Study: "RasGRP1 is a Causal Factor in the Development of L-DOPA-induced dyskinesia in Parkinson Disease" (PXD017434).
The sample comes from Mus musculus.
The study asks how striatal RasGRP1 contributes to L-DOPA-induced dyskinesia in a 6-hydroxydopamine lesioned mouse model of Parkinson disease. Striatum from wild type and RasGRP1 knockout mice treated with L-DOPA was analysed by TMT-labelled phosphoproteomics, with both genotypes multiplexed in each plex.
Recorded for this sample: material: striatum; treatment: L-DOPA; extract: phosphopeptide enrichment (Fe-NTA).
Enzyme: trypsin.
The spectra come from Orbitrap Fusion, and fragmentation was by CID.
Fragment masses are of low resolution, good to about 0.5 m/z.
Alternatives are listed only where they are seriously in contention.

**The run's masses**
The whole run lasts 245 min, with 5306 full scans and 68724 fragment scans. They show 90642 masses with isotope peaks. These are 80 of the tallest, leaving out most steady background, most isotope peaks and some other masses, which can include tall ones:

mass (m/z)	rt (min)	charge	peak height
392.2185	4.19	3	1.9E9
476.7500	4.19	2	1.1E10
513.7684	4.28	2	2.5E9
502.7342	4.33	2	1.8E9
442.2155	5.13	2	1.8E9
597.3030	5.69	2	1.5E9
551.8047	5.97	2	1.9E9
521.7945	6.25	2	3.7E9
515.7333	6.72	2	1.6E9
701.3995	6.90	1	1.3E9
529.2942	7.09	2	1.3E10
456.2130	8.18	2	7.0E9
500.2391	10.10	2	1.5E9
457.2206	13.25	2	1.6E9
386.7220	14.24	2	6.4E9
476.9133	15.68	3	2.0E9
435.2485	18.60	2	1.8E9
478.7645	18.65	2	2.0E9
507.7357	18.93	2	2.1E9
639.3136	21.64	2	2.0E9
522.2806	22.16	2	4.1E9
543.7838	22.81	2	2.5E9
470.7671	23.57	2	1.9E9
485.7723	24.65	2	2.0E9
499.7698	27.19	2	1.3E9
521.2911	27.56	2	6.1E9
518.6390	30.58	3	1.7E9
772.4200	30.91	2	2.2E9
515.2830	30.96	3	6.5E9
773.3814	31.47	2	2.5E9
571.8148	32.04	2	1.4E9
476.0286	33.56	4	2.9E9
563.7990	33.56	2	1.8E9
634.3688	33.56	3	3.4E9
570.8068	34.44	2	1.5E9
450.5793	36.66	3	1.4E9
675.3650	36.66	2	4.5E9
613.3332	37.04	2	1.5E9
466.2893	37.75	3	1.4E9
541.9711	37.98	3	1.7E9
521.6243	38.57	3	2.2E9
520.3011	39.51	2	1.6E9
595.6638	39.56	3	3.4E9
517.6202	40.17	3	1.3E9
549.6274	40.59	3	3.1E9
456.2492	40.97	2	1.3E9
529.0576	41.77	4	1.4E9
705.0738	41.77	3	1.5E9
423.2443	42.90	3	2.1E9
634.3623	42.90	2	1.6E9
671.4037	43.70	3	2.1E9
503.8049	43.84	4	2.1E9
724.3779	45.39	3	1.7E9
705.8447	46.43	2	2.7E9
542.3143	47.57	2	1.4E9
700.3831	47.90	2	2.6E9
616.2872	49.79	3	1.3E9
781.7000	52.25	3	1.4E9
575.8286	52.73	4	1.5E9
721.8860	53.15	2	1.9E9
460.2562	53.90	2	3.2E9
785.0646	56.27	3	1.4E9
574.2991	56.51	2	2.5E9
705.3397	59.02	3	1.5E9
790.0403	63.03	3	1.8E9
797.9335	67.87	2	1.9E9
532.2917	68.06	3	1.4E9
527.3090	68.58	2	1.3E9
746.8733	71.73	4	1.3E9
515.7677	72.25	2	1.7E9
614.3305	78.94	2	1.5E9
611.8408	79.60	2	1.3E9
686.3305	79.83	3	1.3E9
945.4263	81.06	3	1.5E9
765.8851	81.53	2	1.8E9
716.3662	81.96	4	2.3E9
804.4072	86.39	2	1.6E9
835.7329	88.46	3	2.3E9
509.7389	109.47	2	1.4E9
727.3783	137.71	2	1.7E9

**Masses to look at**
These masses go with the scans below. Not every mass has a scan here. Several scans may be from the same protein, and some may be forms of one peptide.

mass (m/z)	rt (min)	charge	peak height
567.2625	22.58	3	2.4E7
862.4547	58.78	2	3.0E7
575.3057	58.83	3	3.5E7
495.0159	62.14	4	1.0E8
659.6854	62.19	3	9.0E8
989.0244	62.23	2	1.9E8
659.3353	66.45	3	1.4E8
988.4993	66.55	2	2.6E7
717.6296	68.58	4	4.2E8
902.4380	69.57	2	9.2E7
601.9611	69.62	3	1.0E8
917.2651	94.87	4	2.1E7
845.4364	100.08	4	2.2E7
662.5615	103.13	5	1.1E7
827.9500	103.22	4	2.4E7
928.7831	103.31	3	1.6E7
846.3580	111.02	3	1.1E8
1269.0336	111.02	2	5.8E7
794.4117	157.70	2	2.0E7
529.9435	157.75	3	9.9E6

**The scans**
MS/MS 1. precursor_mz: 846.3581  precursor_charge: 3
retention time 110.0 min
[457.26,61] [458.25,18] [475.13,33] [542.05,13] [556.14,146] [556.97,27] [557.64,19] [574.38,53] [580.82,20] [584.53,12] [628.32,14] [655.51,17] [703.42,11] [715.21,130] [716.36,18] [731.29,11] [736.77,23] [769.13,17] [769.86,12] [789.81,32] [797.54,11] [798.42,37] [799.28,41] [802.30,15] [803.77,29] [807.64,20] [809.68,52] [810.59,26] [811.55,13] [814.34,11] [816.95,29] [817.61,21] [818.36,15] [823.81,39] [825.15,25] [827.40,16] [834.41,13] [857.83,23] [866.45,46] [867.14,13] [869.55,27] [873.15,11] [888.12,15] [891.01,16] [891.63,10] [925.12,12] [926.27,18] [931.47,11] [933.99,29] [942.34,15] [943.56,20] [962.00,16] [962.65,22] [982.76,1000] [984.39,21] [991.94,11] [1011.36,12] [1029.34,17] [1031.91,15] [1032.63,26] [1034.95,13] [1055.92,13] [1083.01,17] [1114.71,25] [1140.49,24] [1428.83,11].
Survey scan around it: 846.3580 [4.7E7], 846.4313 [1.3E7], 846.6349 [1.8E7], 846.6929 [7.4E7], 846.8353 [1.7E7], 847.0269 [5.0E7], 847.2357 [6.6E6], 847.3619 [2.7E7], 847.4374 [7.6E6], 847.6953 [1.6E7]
Ranked matches:
1. [Acetyl]-SEDTVPEAAS[Phospho]PPPSQGQHYFDR (tentative)
2. [Acetyl]-SEDTVPEAASPPPSQGQHY[Phospho]FDR (tentative)
The peaks do not settle the modification site.
From: Beta-adducin (Add2, Q9QYB8)
Peak labels, assuming the first:
982.76: y17^2
556.14: b5-H2O
715.21: y12^2
457.26: b4-H2O
574.38: b5
799.28: b15-H2O^2
798.42: y13^2
475.13: b4
556.97: b5-H2O 13C
869.55: y15^2
458.25: b4-H2O 13C

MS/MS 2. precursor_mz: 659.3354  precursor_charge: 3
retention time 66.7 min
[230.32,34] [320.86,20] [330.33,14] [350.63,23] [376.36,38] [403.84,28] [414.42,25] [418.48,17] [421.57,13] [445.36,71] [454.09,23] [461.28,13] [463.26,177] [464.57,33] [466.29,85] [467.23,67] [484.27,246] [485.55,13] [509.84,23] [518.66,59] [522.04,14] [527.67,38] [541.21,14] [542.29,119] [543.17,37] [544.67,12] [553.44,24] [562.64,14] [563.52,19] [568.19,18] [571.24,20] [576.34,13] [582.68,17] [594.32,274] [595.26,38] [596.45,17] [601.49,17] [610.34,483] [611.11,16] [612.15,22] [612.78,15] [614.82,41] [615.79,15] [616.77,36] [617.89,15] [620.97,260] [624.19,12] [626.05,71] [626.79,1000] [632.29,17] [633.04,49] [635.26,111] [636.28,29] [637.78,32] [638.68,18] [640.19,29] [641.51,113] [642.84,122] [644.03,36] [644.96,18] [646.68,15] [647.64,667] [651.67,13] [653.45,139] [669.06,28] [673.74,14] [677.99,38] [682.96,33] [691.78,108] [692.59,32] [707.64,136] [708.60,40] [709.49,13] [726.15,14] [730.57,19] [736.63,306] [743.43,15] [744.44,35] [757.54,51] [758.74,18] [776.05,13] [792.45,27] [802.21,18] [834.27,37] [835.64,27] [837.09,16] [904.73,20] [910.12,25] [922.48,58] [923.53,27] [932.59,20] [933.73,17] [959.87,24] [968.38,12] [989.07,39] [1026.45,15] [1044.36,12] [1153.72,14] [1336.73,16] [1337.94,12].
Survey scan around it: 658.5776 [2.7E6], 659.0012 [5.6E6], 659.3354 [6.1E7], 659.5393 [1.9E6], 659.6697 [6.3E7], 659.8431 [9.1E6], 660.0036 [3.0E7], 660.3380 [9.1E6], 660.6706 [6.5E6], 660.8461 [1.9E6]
Ranked matches:
1. [TMT6plex]-SRSPST[Phospho]ESQLMSK[TMT6plex] (fair)
2. [TMT6plex]-SRS[Phospho]PSTESQLMSK[TMT6plex] (speculative)
The peaks do not settle the modification site.
From: Beta-adducin (Add2, Q9QYB8)
Peak labels, assuming the first:
626.79: precursor-H3PO4^3
594.32: y3
463.26: y2 or b6^2
653.45: precursor-H2O^3
707.64: y4
642.84: b10-H3PO4^2
542.29: b3-H2O
635.26: b9^2
691.78: b10^2
922.48: y6
757.54: b11^2
527.67: b7^2
376.36: y1
595.26: y3 13C
543.17: b3-H2O 13C
616.77: y8^2
744.44: b5
923.53: y6 13C
835.64: y5
414.42: b6-H3PO4^2
571.24: b8^2

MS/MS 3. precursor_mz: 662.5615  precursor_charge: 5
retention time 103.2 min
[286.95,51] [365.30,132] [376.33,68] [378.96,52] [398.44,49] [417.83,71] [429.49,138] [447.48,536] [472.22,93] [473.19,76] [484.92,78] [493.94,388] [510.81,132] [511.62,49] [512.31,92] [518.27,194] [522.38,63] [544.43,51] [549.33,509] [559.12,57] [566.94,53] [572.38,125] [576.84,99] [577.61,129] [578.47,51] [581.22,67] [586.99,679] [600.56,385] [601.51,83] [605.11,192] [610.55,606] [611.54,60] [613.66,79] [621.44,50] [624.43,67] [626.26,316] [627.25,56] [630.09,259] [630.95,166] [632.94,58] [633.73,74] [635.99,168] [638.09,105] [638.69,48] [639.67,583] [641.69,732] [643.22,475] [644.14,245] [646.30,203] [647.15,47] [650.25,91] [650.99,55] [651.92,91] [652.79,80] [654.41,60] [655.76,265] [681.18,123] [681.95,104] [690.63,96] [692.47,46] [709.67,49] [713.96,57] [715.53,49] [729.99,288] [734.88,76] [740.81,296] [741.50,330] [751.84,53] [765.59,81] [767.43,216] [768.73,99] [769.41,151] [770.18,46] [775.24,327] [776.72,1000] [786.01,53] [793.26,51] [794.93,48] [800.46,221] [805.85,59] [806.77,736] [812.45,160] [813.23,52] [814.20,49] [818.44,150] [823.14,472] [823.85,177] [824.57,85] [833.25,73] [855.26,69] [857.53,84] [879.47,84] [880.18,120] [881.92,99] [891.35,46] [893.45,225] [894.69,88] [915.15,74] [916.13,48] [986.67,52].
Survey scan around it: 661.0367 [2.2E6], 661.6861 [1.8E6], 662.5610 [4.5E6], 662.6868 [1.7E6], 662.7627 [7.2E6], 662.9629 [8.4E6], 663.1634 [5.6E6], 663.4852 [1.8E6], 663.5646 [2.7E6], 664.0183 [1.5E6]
Ranked matches:
1. [TMT6plex]-LEQEQEGEK[TMT6plex]DIATEK[TMT6plex]PGS[Phospho]PVK[TMT6plex] (firm)
From: Beta-adducin (Add2, Q9QYB8)
Peak labels:
776.72: y10^2
447.48: y6^2
643.22: precursor-H3PO4^5
823.14: b10^2
600.56: b3
775.24: y15^3
893.45: y6
572.38: y3
690.63: y8^2
472.22: b2
857.53: b5
879.47: b11^2
601.51: b3 13C
765.59: b9^2
915.15: b12^2
376.33: y1

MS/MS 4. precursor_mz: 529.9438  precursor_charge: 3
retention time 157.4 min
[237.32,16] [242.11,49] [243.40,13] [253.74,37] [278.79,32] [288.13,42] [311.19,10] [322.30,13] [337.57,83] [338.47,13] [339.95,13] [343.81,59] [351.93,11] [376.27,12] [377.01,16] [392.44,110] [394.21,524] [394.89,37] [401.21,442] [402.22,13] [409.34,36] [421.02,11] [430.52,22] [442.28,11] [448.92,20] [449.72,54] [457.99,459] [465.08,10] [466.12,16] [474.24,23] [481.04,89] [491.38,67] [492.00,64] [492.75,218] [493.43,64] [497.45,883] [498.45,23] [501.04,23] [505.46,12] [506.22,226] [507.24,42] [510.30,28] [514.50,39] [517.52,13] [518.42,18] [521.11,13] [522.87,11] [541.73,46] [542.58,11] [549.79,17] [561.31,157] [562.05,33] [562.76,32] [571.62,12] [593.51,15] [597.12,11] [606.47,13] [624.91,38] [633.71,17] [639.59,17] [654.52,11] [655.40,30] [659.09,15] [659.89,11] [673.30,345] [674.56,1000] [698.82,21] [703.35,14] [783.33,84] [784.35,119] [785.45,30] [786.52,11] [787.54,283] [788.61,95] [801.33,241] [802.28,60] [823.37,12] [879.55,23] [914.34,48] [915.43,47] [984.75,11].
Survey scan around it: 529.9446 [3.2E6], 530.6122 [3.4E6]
Ranked matches:
1. [TMT6plex]-VTMILQS[Phospho]PSFR (firm)
From: Beta-adducin (Add2, Q9QYB8)
Peak labels:
674.56: b4
497.45: precursor-H3PO4^3
394.21: b5^2
457.99: y7^2
401.21: y6^2
673.30: y5
787.54: b5
801.33: y6
506.22: y4
492.75: b7-H3PO4^2
561.31: b3
784.35: y6-NH3
788.61: b5 13C
783.33: y6-H2O
337.57: y5^2 or b4^2
802.28: y6 13C
914.34: y7
288.13: y5-H3PO4^2
507.24: y4 13C
514.50: y8^2
624.91: b9-H2O^2
253.74: y4^2
785.45: y6-NH3 13C
703.35: y6-H3PO4

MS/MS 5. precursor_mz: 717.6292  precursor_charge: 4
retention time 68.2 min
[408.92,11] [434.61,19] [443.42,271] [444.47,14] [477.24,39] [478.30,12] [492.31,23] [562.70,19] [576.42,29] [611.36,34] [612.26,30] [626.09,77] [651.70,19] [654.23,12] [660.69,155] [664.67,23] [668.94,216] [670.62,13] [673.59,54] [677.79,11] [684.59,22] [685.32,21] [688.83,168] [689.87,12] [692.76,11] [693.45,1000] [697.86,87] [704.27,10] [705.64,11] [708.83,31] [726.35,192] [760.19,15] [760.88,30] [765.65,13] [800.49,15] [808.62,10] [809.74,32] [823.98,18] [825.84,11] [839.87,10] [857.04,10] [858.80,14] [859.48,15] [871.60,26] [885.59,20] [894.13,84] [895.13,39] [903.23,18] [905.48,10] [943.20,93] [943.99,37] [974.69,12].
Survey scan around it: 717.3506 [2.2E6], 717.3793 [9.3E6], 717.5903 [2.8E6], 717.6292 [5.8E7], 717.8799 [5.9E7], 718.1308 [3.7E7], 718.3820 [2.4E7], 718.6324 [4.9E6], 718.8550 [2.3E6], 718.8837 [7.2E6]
Ranked matches:
1. [TMT6plex]-AGTK[TMT6plex]S[Phospho]PAVS[Phospho]PSK[TMT6plex]TSEDTK[TMT6plex] (fair)
2. [TMT6plex]-AGTK[TMT6plex]S[Phospho]PAVSPS[Phospho]K[TMT6plex]TSEDTK[TMT6plex] (speculative)
3. [TMT6plex]-AGTK[TMT6plex]S[Phospho]PAVSPSK[TMT6plex]T[Phospho]SEDTK[TMT6plex] (speculative)
4. [TMT6plex]-AGTK[TMT6plex]S[Phospho]PAVSPSK[TMT6plex]TS[Phospho]EDTK[TMT6plex] (speculative)
The peaks do not settle the modification site.
From: Beta-adducin (Add2, Q9QYB8)
Peak labels, assuming the first:
693.45: precursor-H3PO4^4
443.42: b5-H3PO4^2
726.35: y9^2
660.69: b9-H3PO4^2
943.20: y13^2
894.13: y13-H3PO4^2
626.09: b8^2
477.24: y2
708.83: b10-H3PO4^2
576.42: b7^2
478.30: y2 13C

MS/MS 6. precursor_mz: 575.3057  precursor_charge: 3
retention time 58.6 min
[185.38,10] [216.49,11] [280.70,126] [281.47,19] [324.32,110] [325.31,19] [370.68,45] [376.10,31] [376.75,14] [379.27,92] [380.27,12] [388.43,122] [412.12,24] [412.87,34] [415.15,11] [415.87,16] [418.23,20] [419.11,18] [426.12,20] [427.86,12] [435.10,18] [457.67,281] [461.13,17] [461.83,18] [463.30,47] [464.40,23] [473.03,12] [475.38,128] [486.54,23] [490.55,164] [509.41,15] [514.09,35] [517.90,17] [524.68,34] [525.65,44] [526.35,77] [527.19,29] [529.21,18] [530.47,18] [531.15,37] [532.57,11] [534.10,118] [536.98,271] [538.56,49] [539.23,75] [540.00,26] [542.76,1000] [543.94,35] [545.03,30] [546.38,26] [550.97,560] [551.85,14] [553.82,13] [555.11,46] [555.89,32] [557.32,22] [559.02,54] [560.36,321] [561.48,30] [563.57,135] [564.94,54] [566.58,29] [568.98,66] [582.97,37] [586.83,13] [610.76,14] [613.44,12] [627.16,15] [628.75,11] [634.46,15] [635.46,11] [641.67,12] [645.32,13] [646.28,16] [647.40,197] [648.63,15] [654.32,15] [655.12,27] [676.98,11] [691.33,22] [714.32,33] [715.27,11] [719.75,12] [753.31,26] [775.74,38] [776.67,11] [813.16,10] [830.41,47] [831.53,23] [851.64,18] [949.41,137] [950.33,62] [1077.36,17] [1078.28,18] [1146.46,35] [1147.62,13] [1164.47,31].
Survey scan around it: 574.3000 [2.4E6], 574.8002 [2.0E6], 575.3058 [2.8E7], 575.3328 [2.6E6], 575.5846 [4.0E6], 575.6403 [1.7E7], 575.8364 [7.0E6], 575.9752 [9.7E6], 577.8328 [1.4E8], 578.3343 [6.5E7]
Ranked matches:
1. [TMT6plex]-STPAS[Phospho]PVQSPSK[TMT6plex] (good)
From: Beta-adducin (Add2, Q9QYB8)
Peak labels:
542.76: precursor-H3PO4^3
560.36: y3
647.40: y4
490.55: b8-H3PO4^2
949.41: b7
475.38: b7^2
280.70: y3^2
388.43: y5^2
534.10: b9-H3PO4^2
324.32: y4^2
539.23: b8^2
950.33: b7 13C
463.30: y2
1164.47: b9
561.48: y3 13C
753.31: b5
486.54: y7^2
418.23: b2

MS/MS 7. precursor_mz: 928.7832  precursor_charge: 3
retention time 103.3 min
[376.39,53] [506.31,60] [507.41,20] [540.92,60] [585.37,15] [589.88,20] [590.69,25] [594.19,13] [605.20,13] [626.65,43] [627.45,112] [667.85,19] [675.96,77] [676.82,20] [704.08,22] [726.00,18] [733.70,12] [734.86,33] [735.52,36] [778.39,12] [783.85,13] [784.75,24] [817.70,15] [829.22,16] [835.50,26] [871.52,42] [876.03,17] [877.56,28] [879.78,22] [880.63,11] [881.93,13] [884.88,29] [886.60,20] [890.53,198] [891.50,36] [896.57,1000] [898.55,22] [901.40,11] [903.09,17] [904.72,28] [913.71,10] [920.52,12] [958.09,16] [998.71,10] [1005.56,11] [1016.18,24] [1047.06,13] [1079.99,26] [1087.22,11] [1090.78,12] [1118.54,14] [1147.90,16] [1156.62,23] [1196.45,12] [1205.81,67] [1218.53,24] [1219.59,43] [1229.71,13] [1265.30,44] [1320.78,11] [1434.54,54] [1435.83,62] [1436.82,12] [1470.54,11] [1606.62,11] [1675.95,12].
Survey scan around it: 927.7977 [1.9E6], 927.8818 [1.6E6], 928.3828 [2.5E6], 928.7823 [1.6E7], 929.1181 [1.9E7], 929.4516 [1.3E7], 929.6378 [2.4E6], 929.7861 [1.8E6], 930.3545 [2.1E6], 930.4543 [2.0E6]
Ranked matches:
1. [TMT6plex]-GLGQMTTNADTDGDS[Phospho]YK[TMT6plex]DK[TMT6plex] (firm)
From: Beta-adducin (Add2, Q9QYB8)
Peak labels:
896.57: precursor-H3PO4^3
890.53: a7
675.96: y7^2
506.31: y4^2
540.92: y5-H3PO4^2
1434.54: b12
376.39: y1
626.65: y7-H3PO4^2
734.86: y9-H3PO4^2
884.88: y12-H3PO4^2
1218.53: b10
589.88: y5^2

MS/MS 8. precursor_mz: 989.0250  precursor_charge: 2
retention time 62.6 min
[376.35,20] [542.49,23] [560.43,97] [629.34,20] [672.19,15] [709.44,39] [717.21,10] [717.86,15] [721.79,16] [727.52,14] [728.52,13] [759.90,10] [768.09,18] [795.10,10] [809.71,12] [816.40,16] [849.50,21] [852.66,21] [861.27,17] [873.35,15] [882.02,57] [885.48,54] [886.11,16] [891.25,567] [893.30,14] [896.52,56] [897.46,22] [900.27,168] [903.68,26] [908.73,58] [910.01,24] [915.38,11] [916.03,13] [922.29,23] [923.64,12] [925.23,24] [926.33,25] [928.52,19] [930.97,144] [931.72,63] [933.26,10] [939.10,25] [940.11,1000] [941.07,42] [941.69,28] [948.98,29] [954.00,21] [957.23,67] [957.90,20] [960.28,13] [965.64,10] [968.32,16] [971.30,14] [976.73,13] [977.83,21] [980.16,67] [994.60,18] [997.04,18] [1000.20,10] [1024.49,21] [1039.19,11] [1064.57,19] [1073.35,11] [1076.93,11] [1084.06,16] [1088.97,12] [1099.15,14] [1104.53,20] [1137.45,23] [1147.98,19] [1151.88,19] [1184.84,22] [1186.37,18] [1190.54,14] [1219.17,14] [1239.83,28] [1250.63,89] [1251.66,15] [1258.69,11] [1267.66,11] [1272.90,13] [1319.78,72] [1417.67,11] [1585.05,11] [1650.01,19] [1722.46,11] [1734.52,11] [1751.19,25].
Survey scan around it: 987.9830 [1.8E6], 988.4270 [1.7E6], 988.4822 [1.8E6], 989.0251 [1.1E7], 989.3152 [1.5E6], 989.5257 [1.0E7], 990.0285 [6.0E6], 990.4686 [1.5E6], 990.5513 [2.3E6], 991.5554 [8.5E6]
Ranked matches:
1. [TMT6plex]-AGTK[TMT6plex]S[Phospho]PAVS[Phospho]PSK[TMT6plex] (good)
From: Beta-adducin (Add2, Q9QYB8)
Peak labels:
940.11: precursor-H3PO4^2
560.43: y3
1250.63: b8
1319.78: b9-H3PO4
980.16: precursor-H2O^2
896.52: y7-H3PO4
885.48: b5-H3PO4
542.49: y3-H2O
629.34: y4-H3PO4
1251.66: b8 13C

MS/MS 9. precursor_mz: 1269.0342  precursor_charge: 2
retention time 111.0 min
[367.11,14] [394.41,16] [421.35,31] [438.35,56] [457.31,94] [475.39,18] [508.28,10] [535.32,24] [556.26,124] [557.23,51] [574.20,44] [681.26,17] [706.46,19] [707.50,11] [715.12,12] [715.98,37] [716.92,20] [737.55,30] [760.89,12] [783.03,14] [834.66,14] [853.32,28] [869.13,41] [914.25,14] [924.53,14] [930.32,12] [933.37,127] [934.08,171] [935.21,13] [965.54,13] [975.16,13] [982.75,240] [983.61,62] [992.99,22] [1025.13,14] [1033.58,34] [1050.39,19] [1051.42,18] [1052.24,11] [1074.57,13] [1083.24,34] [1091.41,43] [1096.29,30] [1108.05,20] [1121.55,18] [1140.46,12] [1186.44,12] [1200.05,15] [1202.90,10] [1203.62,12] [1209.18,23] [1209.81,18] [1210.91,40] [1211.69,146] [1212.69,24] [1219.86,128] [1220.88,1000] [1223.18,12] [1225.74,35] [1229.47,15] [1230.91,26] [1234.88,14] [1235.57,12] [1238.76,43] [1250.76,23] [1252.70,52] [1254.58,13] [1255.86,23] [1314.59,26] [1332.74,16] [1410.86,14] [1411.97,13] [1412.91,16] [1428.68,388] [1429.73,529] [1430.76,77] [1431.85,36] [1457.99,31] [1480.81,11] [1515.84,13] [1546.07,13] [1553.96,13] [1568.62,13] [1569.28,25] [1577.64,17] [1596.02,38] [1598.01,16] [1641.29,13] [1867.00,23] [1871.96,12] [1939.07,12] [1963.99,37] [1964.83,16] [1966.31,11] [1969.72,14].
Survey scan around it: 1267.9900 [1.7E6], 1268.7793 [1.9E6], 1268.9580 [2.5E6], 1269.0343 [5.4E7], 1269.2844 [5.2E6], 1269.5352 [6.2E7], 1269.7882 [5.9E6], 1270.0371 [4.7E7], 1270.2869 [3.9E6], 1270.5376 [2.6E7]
Ranked matches:
1. [Acetyl]-SEDTVPEAAS[Phospho]PPPSQGQHYFDR (good)
From: Beta-adducin (Add2, Q9QYB8)
Peak labels:
1428.68: y12
982.75: y17^2
934.08: y16^2
1219.86: precursor-H3PO4^2
933.37: y17-H3PO4^2
556.26: b5-H2O
457.31: b4-H2O
557.23: b5-H2O 13C
574.20: b5
1091.41: b10-H2O
1963.99: y17
737.55: y5
853.32: b8-H2O
1314.59: y11-NH3
1867.00: y16

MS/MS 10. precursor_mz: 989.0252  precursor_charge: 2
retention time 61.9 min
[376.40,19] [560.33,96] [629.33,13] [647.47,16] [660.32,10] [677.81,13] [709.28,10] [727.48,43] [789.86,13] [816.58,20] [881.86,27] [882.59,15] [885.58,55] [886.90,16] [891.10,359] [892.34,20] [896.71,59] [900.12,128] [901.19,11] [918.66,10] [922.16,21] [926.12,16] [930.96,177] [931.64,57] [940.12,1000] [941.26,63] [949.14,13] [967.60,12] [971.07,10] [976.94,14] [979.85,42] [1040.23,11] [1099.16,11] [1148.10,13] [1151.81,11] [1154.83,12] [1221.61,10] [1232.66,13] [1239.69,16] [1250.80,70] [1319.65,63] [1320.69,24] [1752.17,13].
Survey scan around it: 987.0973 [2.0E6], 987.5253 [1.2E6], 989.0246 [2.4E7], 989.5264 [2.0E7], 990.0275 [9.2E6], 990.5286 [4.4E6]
Ranked matches:
1. [TMT6plex]-AGTK[TMT6plex]S[Phospho]PAVS[Phospho]PSK[TMT6plex] (good)
From: Beta-adducin (Add2, Q9QYB8)
Peak labels:
940.12: precursor-H3PO4^2
560.33: y3
1250.80: b8
1319.65: b9-H3PO4
896.71: y7-H3PO4
885.58: b5-H3PO4
727.48: y4
1320.69: b9-H3PO4 13C
816.58: b4
376.40: y1

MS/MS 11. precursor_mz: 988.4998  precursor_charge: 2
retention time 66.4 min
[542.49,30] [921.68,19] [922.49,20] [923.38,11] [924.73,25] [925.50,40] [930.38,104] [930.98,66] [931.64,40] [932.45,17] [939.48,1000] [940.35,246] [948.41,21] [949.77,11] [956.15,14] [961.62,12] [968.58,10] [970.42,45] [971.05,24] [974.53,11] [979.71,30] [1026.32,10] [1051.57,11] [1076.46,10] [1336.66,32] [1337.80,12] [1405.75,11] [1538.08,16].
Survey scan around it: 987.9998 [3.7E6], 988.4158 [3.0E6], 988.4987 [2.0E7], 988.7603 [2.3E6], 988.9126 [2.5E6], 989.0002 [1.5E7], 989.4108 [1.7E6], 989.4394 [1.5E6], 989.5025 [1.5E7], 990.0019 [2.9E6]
Ranked matches:
1. [TMT6plex]-SRS[Phospho]PSTESQLMSK[TMT6plex] (fair)
2. [TMT6plex]-S[Phospho]RSPSTESQLMSK[TMT6plex] (speculative)
The peaks do not settle the modification site.
From: Beta-adducin (Add2, Q9QYB8)
Peak labels, assuming the first:
939.48: precursor-H3PO4^2
925.50: b6
1336.66: y10
542.49: b3-H3PO4
979.71: precursor-H2O^2
1337.80: y10 13C
1405.75: y11-H3PO4

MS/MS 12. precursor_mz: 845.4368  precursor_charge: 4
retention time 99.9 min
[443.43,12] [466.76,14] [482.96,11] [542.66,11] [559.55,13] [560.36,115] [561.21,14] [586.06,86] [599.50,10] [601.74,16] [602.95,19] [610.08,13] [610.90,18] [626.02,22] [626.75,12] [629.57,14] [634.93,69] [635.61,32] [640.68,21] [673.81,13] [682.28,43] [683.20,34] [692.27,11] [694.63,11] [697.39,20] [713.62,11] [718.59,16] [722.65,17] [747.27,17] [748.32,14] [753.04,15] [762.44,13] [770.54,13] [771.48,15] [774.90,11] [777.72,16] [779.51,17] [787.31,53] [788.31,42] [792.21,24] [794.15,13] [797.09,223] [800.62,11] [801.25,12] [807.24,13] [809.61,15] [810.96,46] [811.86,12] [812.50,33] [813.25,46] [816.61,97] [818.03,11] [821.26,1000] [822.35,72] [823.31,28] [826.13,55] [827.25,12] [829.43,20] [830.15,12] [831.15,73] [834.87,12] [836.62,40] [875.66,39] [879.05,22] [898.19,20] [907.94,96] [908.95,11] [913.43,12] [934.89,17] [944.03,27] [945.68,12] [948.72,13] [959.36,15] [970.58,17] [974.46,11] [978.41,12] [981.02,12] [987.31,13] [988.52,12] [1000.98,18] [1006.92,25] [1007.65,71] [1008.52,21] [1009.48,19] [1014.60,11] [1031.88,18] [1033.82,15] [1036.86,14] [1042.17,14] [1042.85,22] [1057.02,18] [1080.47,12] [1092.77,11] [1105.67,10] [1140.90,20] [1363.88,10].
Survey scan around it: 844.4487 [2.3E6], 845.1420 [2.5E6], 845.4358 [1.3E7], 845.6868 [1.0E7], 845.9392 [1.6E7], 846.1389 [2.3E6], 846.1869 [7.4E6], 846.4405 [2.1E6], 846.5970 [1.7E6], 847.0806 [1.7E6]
Ranked matches:
1. [TMT6plex]-DK[TMT6plex]TESVTSGPLSPEGS[Phospho]PSK[TMT6plex]S[Phospho]PSK[TMT6plex] (fair)
2. [TMT6plex]-DK[TMT6plex]TESVTSGPLS[Phospho]PEGSPSK[TMT6plex]S[Phospho]PSK[TMT6plex] (speculative)
3. [TMT6plex]-DK[TMT6plex]TESVTSGPLSPEGS[Phospho]PS[Phospho]K[TMT6plex]SPSK[TMT6plex] (speculative)
The peaks do not settle the modification site.
From: Beta-adducin (Add2, Q9QYB8)
Peak labels, assuming the first:
821.26: precursor-H3PO4^4
560.36: y3
816.61: y19^3
907.94: b20-H3PO4^3
586.06: y7-H3PO4^2
831.15: b12^2
944.03: b14^2
1006.92: b16-H3PO4^2
561.21: y3 13C

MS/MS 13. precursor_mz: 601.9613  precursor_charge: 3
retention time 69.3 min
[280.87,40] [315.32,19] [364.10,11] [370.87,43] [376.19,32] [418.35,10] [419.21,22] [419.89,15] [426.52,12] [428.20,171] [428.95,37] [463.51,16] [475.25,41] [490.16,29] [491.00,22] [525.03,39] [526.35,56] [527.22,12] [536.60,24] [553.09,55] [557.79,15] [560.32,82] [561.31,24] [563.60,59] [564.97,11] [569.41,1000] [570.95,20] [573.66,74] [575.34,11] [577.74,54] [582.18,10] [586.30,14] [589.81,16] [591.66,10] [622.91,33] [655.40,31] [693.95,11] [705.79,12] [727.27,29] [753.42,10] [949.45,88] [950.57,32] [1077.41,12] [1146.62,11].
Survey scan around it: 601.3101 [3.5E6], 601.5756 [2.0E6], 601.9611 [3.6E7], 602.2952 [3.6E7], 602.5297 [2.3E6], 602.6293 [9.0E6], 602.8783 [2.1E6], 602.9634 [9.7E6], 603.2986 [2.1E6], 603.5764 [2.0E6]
Compared with scan 6, the neutral mass is about 79.97 Da heavier. Shared peaks include scan 6's b7, b7^2, y3 and y3^2. Shifted by that mass, divided by the ion's charge: scan 6's y4 to 727.27, y5^2 to 428.20, y7^2 to 526.35.
Ranked matches:
1. [TMT6plex]-STPAS[Phospho]PVQS[Phospho]PSK[TMT6plex] (firm)
From: Beta-adducin (Add2, Q9QYB8)
Peak labels:
569.41: precursor-H3PO4^3
428.20: y5^2
949.45: b7
560.32: y3
573.66: b9-H3PO4^2
526.35: y7^2
475.25: b7^2
280.87: y3^2
950.57: b7 13C
376.19: y1
655.40: b5-H3PO4
727.27: y4
490.16: b8-H3PO4^2
561.31: y3 13C

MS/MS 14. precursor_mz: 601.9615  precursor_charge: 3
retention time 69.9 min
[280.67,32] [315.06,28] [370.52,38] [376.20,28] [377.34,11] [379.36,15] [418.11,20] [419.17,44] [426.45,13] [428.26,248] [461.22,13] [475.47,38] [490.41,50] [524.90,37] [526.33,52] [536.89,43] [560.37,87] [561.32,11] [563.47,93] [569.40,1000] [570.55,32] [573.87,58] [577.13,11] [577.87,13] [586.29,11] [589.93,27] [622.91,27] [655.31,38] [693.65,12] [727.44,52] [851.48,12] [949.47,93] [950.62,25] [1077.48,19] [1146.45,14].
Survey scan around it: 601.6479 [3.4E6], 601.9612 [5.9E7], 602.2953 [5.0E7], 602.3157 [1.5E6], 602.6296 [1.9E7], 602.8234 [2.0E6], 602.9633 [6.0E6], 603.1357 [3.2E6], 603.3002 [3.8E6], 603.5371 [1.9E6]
The same precursor as scan 13. Shared peaks include that scan's b7, b7^2, y1, y3, y3^2, y4, y5^2 and y7^2.
Ranked matches:
1. [TMT6plex]-STPAS[Phospho]PVQS[Phospho]PSK[TMT6plex] (firm)
From: Beta-adducin (Add2, Q9QYB8)
Peak labels:
569.40: precursor-H3PO4^3
428.26: y5^2
949.47: b7
560.37: y3
573.87: b9-H3PO4^2
727.44: y4
526.33: y7^2
490.41: b8-H3PO4^2
475.47: b7^2
655.31: b5-H3PO4
280.67: y3^2
376.20: y1
315.06: y4-H3PO4^2
950.62: b7 13C
1077.48: b8
1146.45: b9-H3PO4
851.48: b7-H3PO4
561.32: y3 13C
586.29: b4

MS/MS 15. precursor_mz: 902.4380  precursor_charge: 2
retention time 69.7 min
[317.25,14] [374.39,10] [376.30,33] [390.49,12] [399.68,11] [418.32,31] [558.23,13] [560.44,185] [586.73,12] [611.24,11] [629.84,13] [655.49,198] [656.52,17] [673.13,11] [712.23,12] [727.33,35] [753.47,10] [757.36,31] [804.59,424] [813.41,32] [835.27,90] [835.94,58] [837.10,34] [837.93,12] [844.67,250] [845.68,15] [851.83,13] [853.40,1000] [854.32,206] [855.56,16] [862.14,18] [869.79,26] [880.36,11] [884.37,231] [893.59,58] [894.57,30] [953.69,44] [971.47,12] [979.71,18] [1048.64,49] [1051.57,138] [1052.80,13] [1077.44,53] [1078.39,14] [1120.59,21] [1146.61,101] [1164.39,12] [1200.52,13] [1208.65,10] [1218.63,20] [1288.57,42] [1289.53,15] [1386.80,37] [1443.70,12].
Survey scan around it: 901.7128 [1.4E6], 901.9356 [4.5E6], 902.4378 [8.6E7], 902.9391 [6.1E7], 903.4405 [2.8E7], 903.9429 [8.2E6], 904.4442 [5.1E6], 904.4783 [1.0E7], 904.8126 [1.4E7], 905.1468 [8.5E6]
The same neutral mass as scan 13, in a different charge state and at about the same time. Recurring here: scan 13's y1, y3 and y4.
Ranked matches:
1. [TMT6plex]-STPAS[Phospho]PVQS[Phospho]PSK[TMT6plex] (good)
From: Beta-adducin (Add2, Q9QYB8)
Peak labels:
853.40: precursor-H3PO4^2
655.49: b5-H3PO4
560.44: y3
1051.57: y7
1146.61: b9-H3PO4
893.59: precursor-H2O^2
1077.44: b8
953.69: y7-H3PO4
1288.57: y10-H3PO4
1386.80: y10
727.33: y4
376.30: y1
418.32: b2
757.36: y5-H3PO4
1120.59: y8-H3PO4
1218.63: y8
979.71: b8-H3PO4
656.52: b5-H3PO4 13C
1078.39: b8 13C

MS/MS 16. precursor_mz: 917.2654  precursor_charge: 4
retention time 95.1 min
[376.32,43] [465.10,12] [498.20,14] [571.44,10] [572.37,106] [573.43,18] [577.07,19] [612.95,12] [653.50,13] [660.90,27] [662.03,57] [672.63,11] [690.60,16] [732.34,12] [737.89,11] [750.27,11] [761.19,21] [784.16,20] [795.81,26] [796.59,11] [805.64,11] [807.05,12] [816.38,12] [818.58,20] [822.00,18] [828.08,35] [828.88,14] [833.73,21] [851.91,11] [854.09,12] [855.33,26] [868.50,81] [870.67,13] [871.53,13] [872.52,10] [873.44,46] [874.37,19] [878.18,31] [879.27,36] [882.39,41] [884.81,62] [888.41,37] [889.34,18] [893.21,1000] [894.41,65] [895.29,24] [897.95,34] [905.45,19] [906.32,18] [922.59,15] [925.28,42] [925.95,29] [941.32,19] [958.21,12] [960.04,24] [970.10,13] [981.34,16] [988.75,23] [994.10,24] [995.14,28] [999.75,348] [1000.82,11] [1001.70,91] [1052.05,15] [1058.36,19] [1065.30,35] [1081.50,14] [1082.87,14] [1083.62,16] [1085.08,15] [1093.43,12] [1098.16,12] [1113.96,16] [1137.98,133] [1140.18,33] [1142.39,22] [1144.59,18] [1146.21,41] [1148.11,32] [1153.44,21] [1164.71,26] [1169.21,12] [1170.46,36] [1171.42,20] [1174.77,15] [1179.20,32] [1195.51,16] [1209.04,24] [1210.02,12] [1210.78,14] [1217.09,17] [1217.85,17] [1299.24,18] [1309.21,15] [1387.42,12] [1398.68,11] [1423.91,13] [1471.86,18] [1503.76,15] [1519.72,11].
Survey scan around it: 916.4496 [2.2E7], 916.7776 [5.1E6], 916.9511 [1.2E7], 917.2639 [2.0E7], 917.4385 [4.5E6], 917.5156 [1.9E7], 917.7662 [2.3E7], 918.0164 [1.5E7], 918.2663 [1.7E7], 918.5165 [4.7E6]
Against scan 3, this peptide measures about 357.26 Da heavier. Shared peaks include scan 3's y1 and y3. Moved by the same mass, divided by the ion's charge: that scan's b10^2 to 1001.70 (b11^2 here).
Ranked matches:
1. [TMT6plex]-K[TMT6plex]LEQEQEGEK[TMT6plex]DIATEK[TMT6plex]PGS[Phospho]PVK[TMT6plex] (good)
From: Beta-adducin (Add2, Q9QYB8)
Peak labels:
999.75: b19-H3PO4^3
572.37: y3
1001.70: b11^2
376.32: y1
573.43: y3 13C

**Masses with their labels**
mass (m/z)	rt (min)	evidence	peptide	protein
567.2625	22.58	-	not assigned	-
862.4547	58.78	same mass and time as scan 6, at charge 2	[TMT6plex]-STPAS[Phospho]PVQSPSK[TMT6plex]	Add2
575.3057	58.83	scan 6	[TMT6plex]-STPAS[Phospho]PVQSPSK[TMT6plex]	Add2
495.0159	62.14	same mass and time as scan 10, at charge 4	[TMT6plex]-AGTK[TMT6plex]S[Phospho]PAVS[Phospho]PSK[TMT6plex]	Add2
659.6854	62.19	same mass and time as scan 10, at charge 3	[TMT6plex]-AGTK[TMT6plex]S[Phospho]PAVS[Phospho]PSK[TMT6plex]	Add2
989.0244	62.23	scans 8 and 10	[TMT6plex]-AGTK[TMT6plex]S[Phospho]PAVS[Phospho]PSK[TMT6plex]	Add2
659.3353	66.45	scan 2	[TMT6plex]-SRSPST[Phospho]ESQLMSK[TMT6plex] (site uncertain)	Add2
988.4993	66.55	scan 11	[TMT6plex]-SRS[Phospho]PSTESQLMSK[TMT6plex] (site uncertain)	Add2
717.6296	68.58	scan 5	[TMT6plex]-AGTK[TMT6plex]S[Phospho]PAVS[Phospho]PSK[TMT6plex]TSEDTK[TMT6plex] (site uncertain)	Add2
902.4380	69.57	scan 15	[TMT6plex]-STPAS[Phospho]PVQS[Phospho]PSK[TMT6plex]	Add2
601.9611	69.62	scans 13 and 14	[TMT6plex]-STPAS[Phospho]PVQS[Phospho]PSK[TMT6plex]	Add2
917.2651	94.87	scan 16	[TMT6plex]-K[TMT6plex]LEQEQEGEK[TMT6plex]DIATEK[TMT6plex]PGS[Phospho]PVK[TMT6plex]	Add2
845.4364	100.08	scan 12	[TMT6plex]-DK[TMT6plex]TESVTSGPLSPEGS[Phospho]PSK[TMT6plex]S[Phospho]PSK[TMT6plex] (site uncertain)	Add2
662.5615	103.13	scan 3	[TMT6plex]-LEQEQEGEK[TMT6plex]DIATEK[TMT6plex]PGS[Phospho]PVK[TMT6plex]	Add2
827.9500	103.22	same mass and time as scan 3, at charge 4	[TMT6plex]-LEQEQEGEK[TMT6plex]DIATEK[TMT6plex]PGS[Phospho]PVK[TMT6plex]	Add2
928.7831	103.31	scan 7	[TMT6plex]-GLGQMTTNADTDGDS[Phospho]YK[TMT6plex]DK[TMT6plex]	Add2
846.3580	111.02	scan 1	[Acetyl]-SEDTVPEAAS[Phospho]PPPSQGQHYFDR (site uncertain)	Add2
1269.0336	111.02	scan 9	[Acetyl]-SEDTVPEAAS[Phospho]PPPSQGQHYFDR	Add2
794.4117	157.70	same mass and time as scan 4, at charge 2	[TMT6plex]-VTMILQS[Phospho]PSFR	Add2
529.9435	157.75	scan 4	[TMT6plex]-VTMILQS[Phospho]PSFR	Add2

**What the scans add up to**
- Scans 1, 2, 3, 4, 5, 6, 7, 8, 9, 10, 11, 12, 13, 14, 15 and 16: 10 peptides of Beta-adducin (Add2, Q9QYB8). These scans cover residues 2-23, 54-64, 528-540, 576-627 and 664-703 of its 725 residues.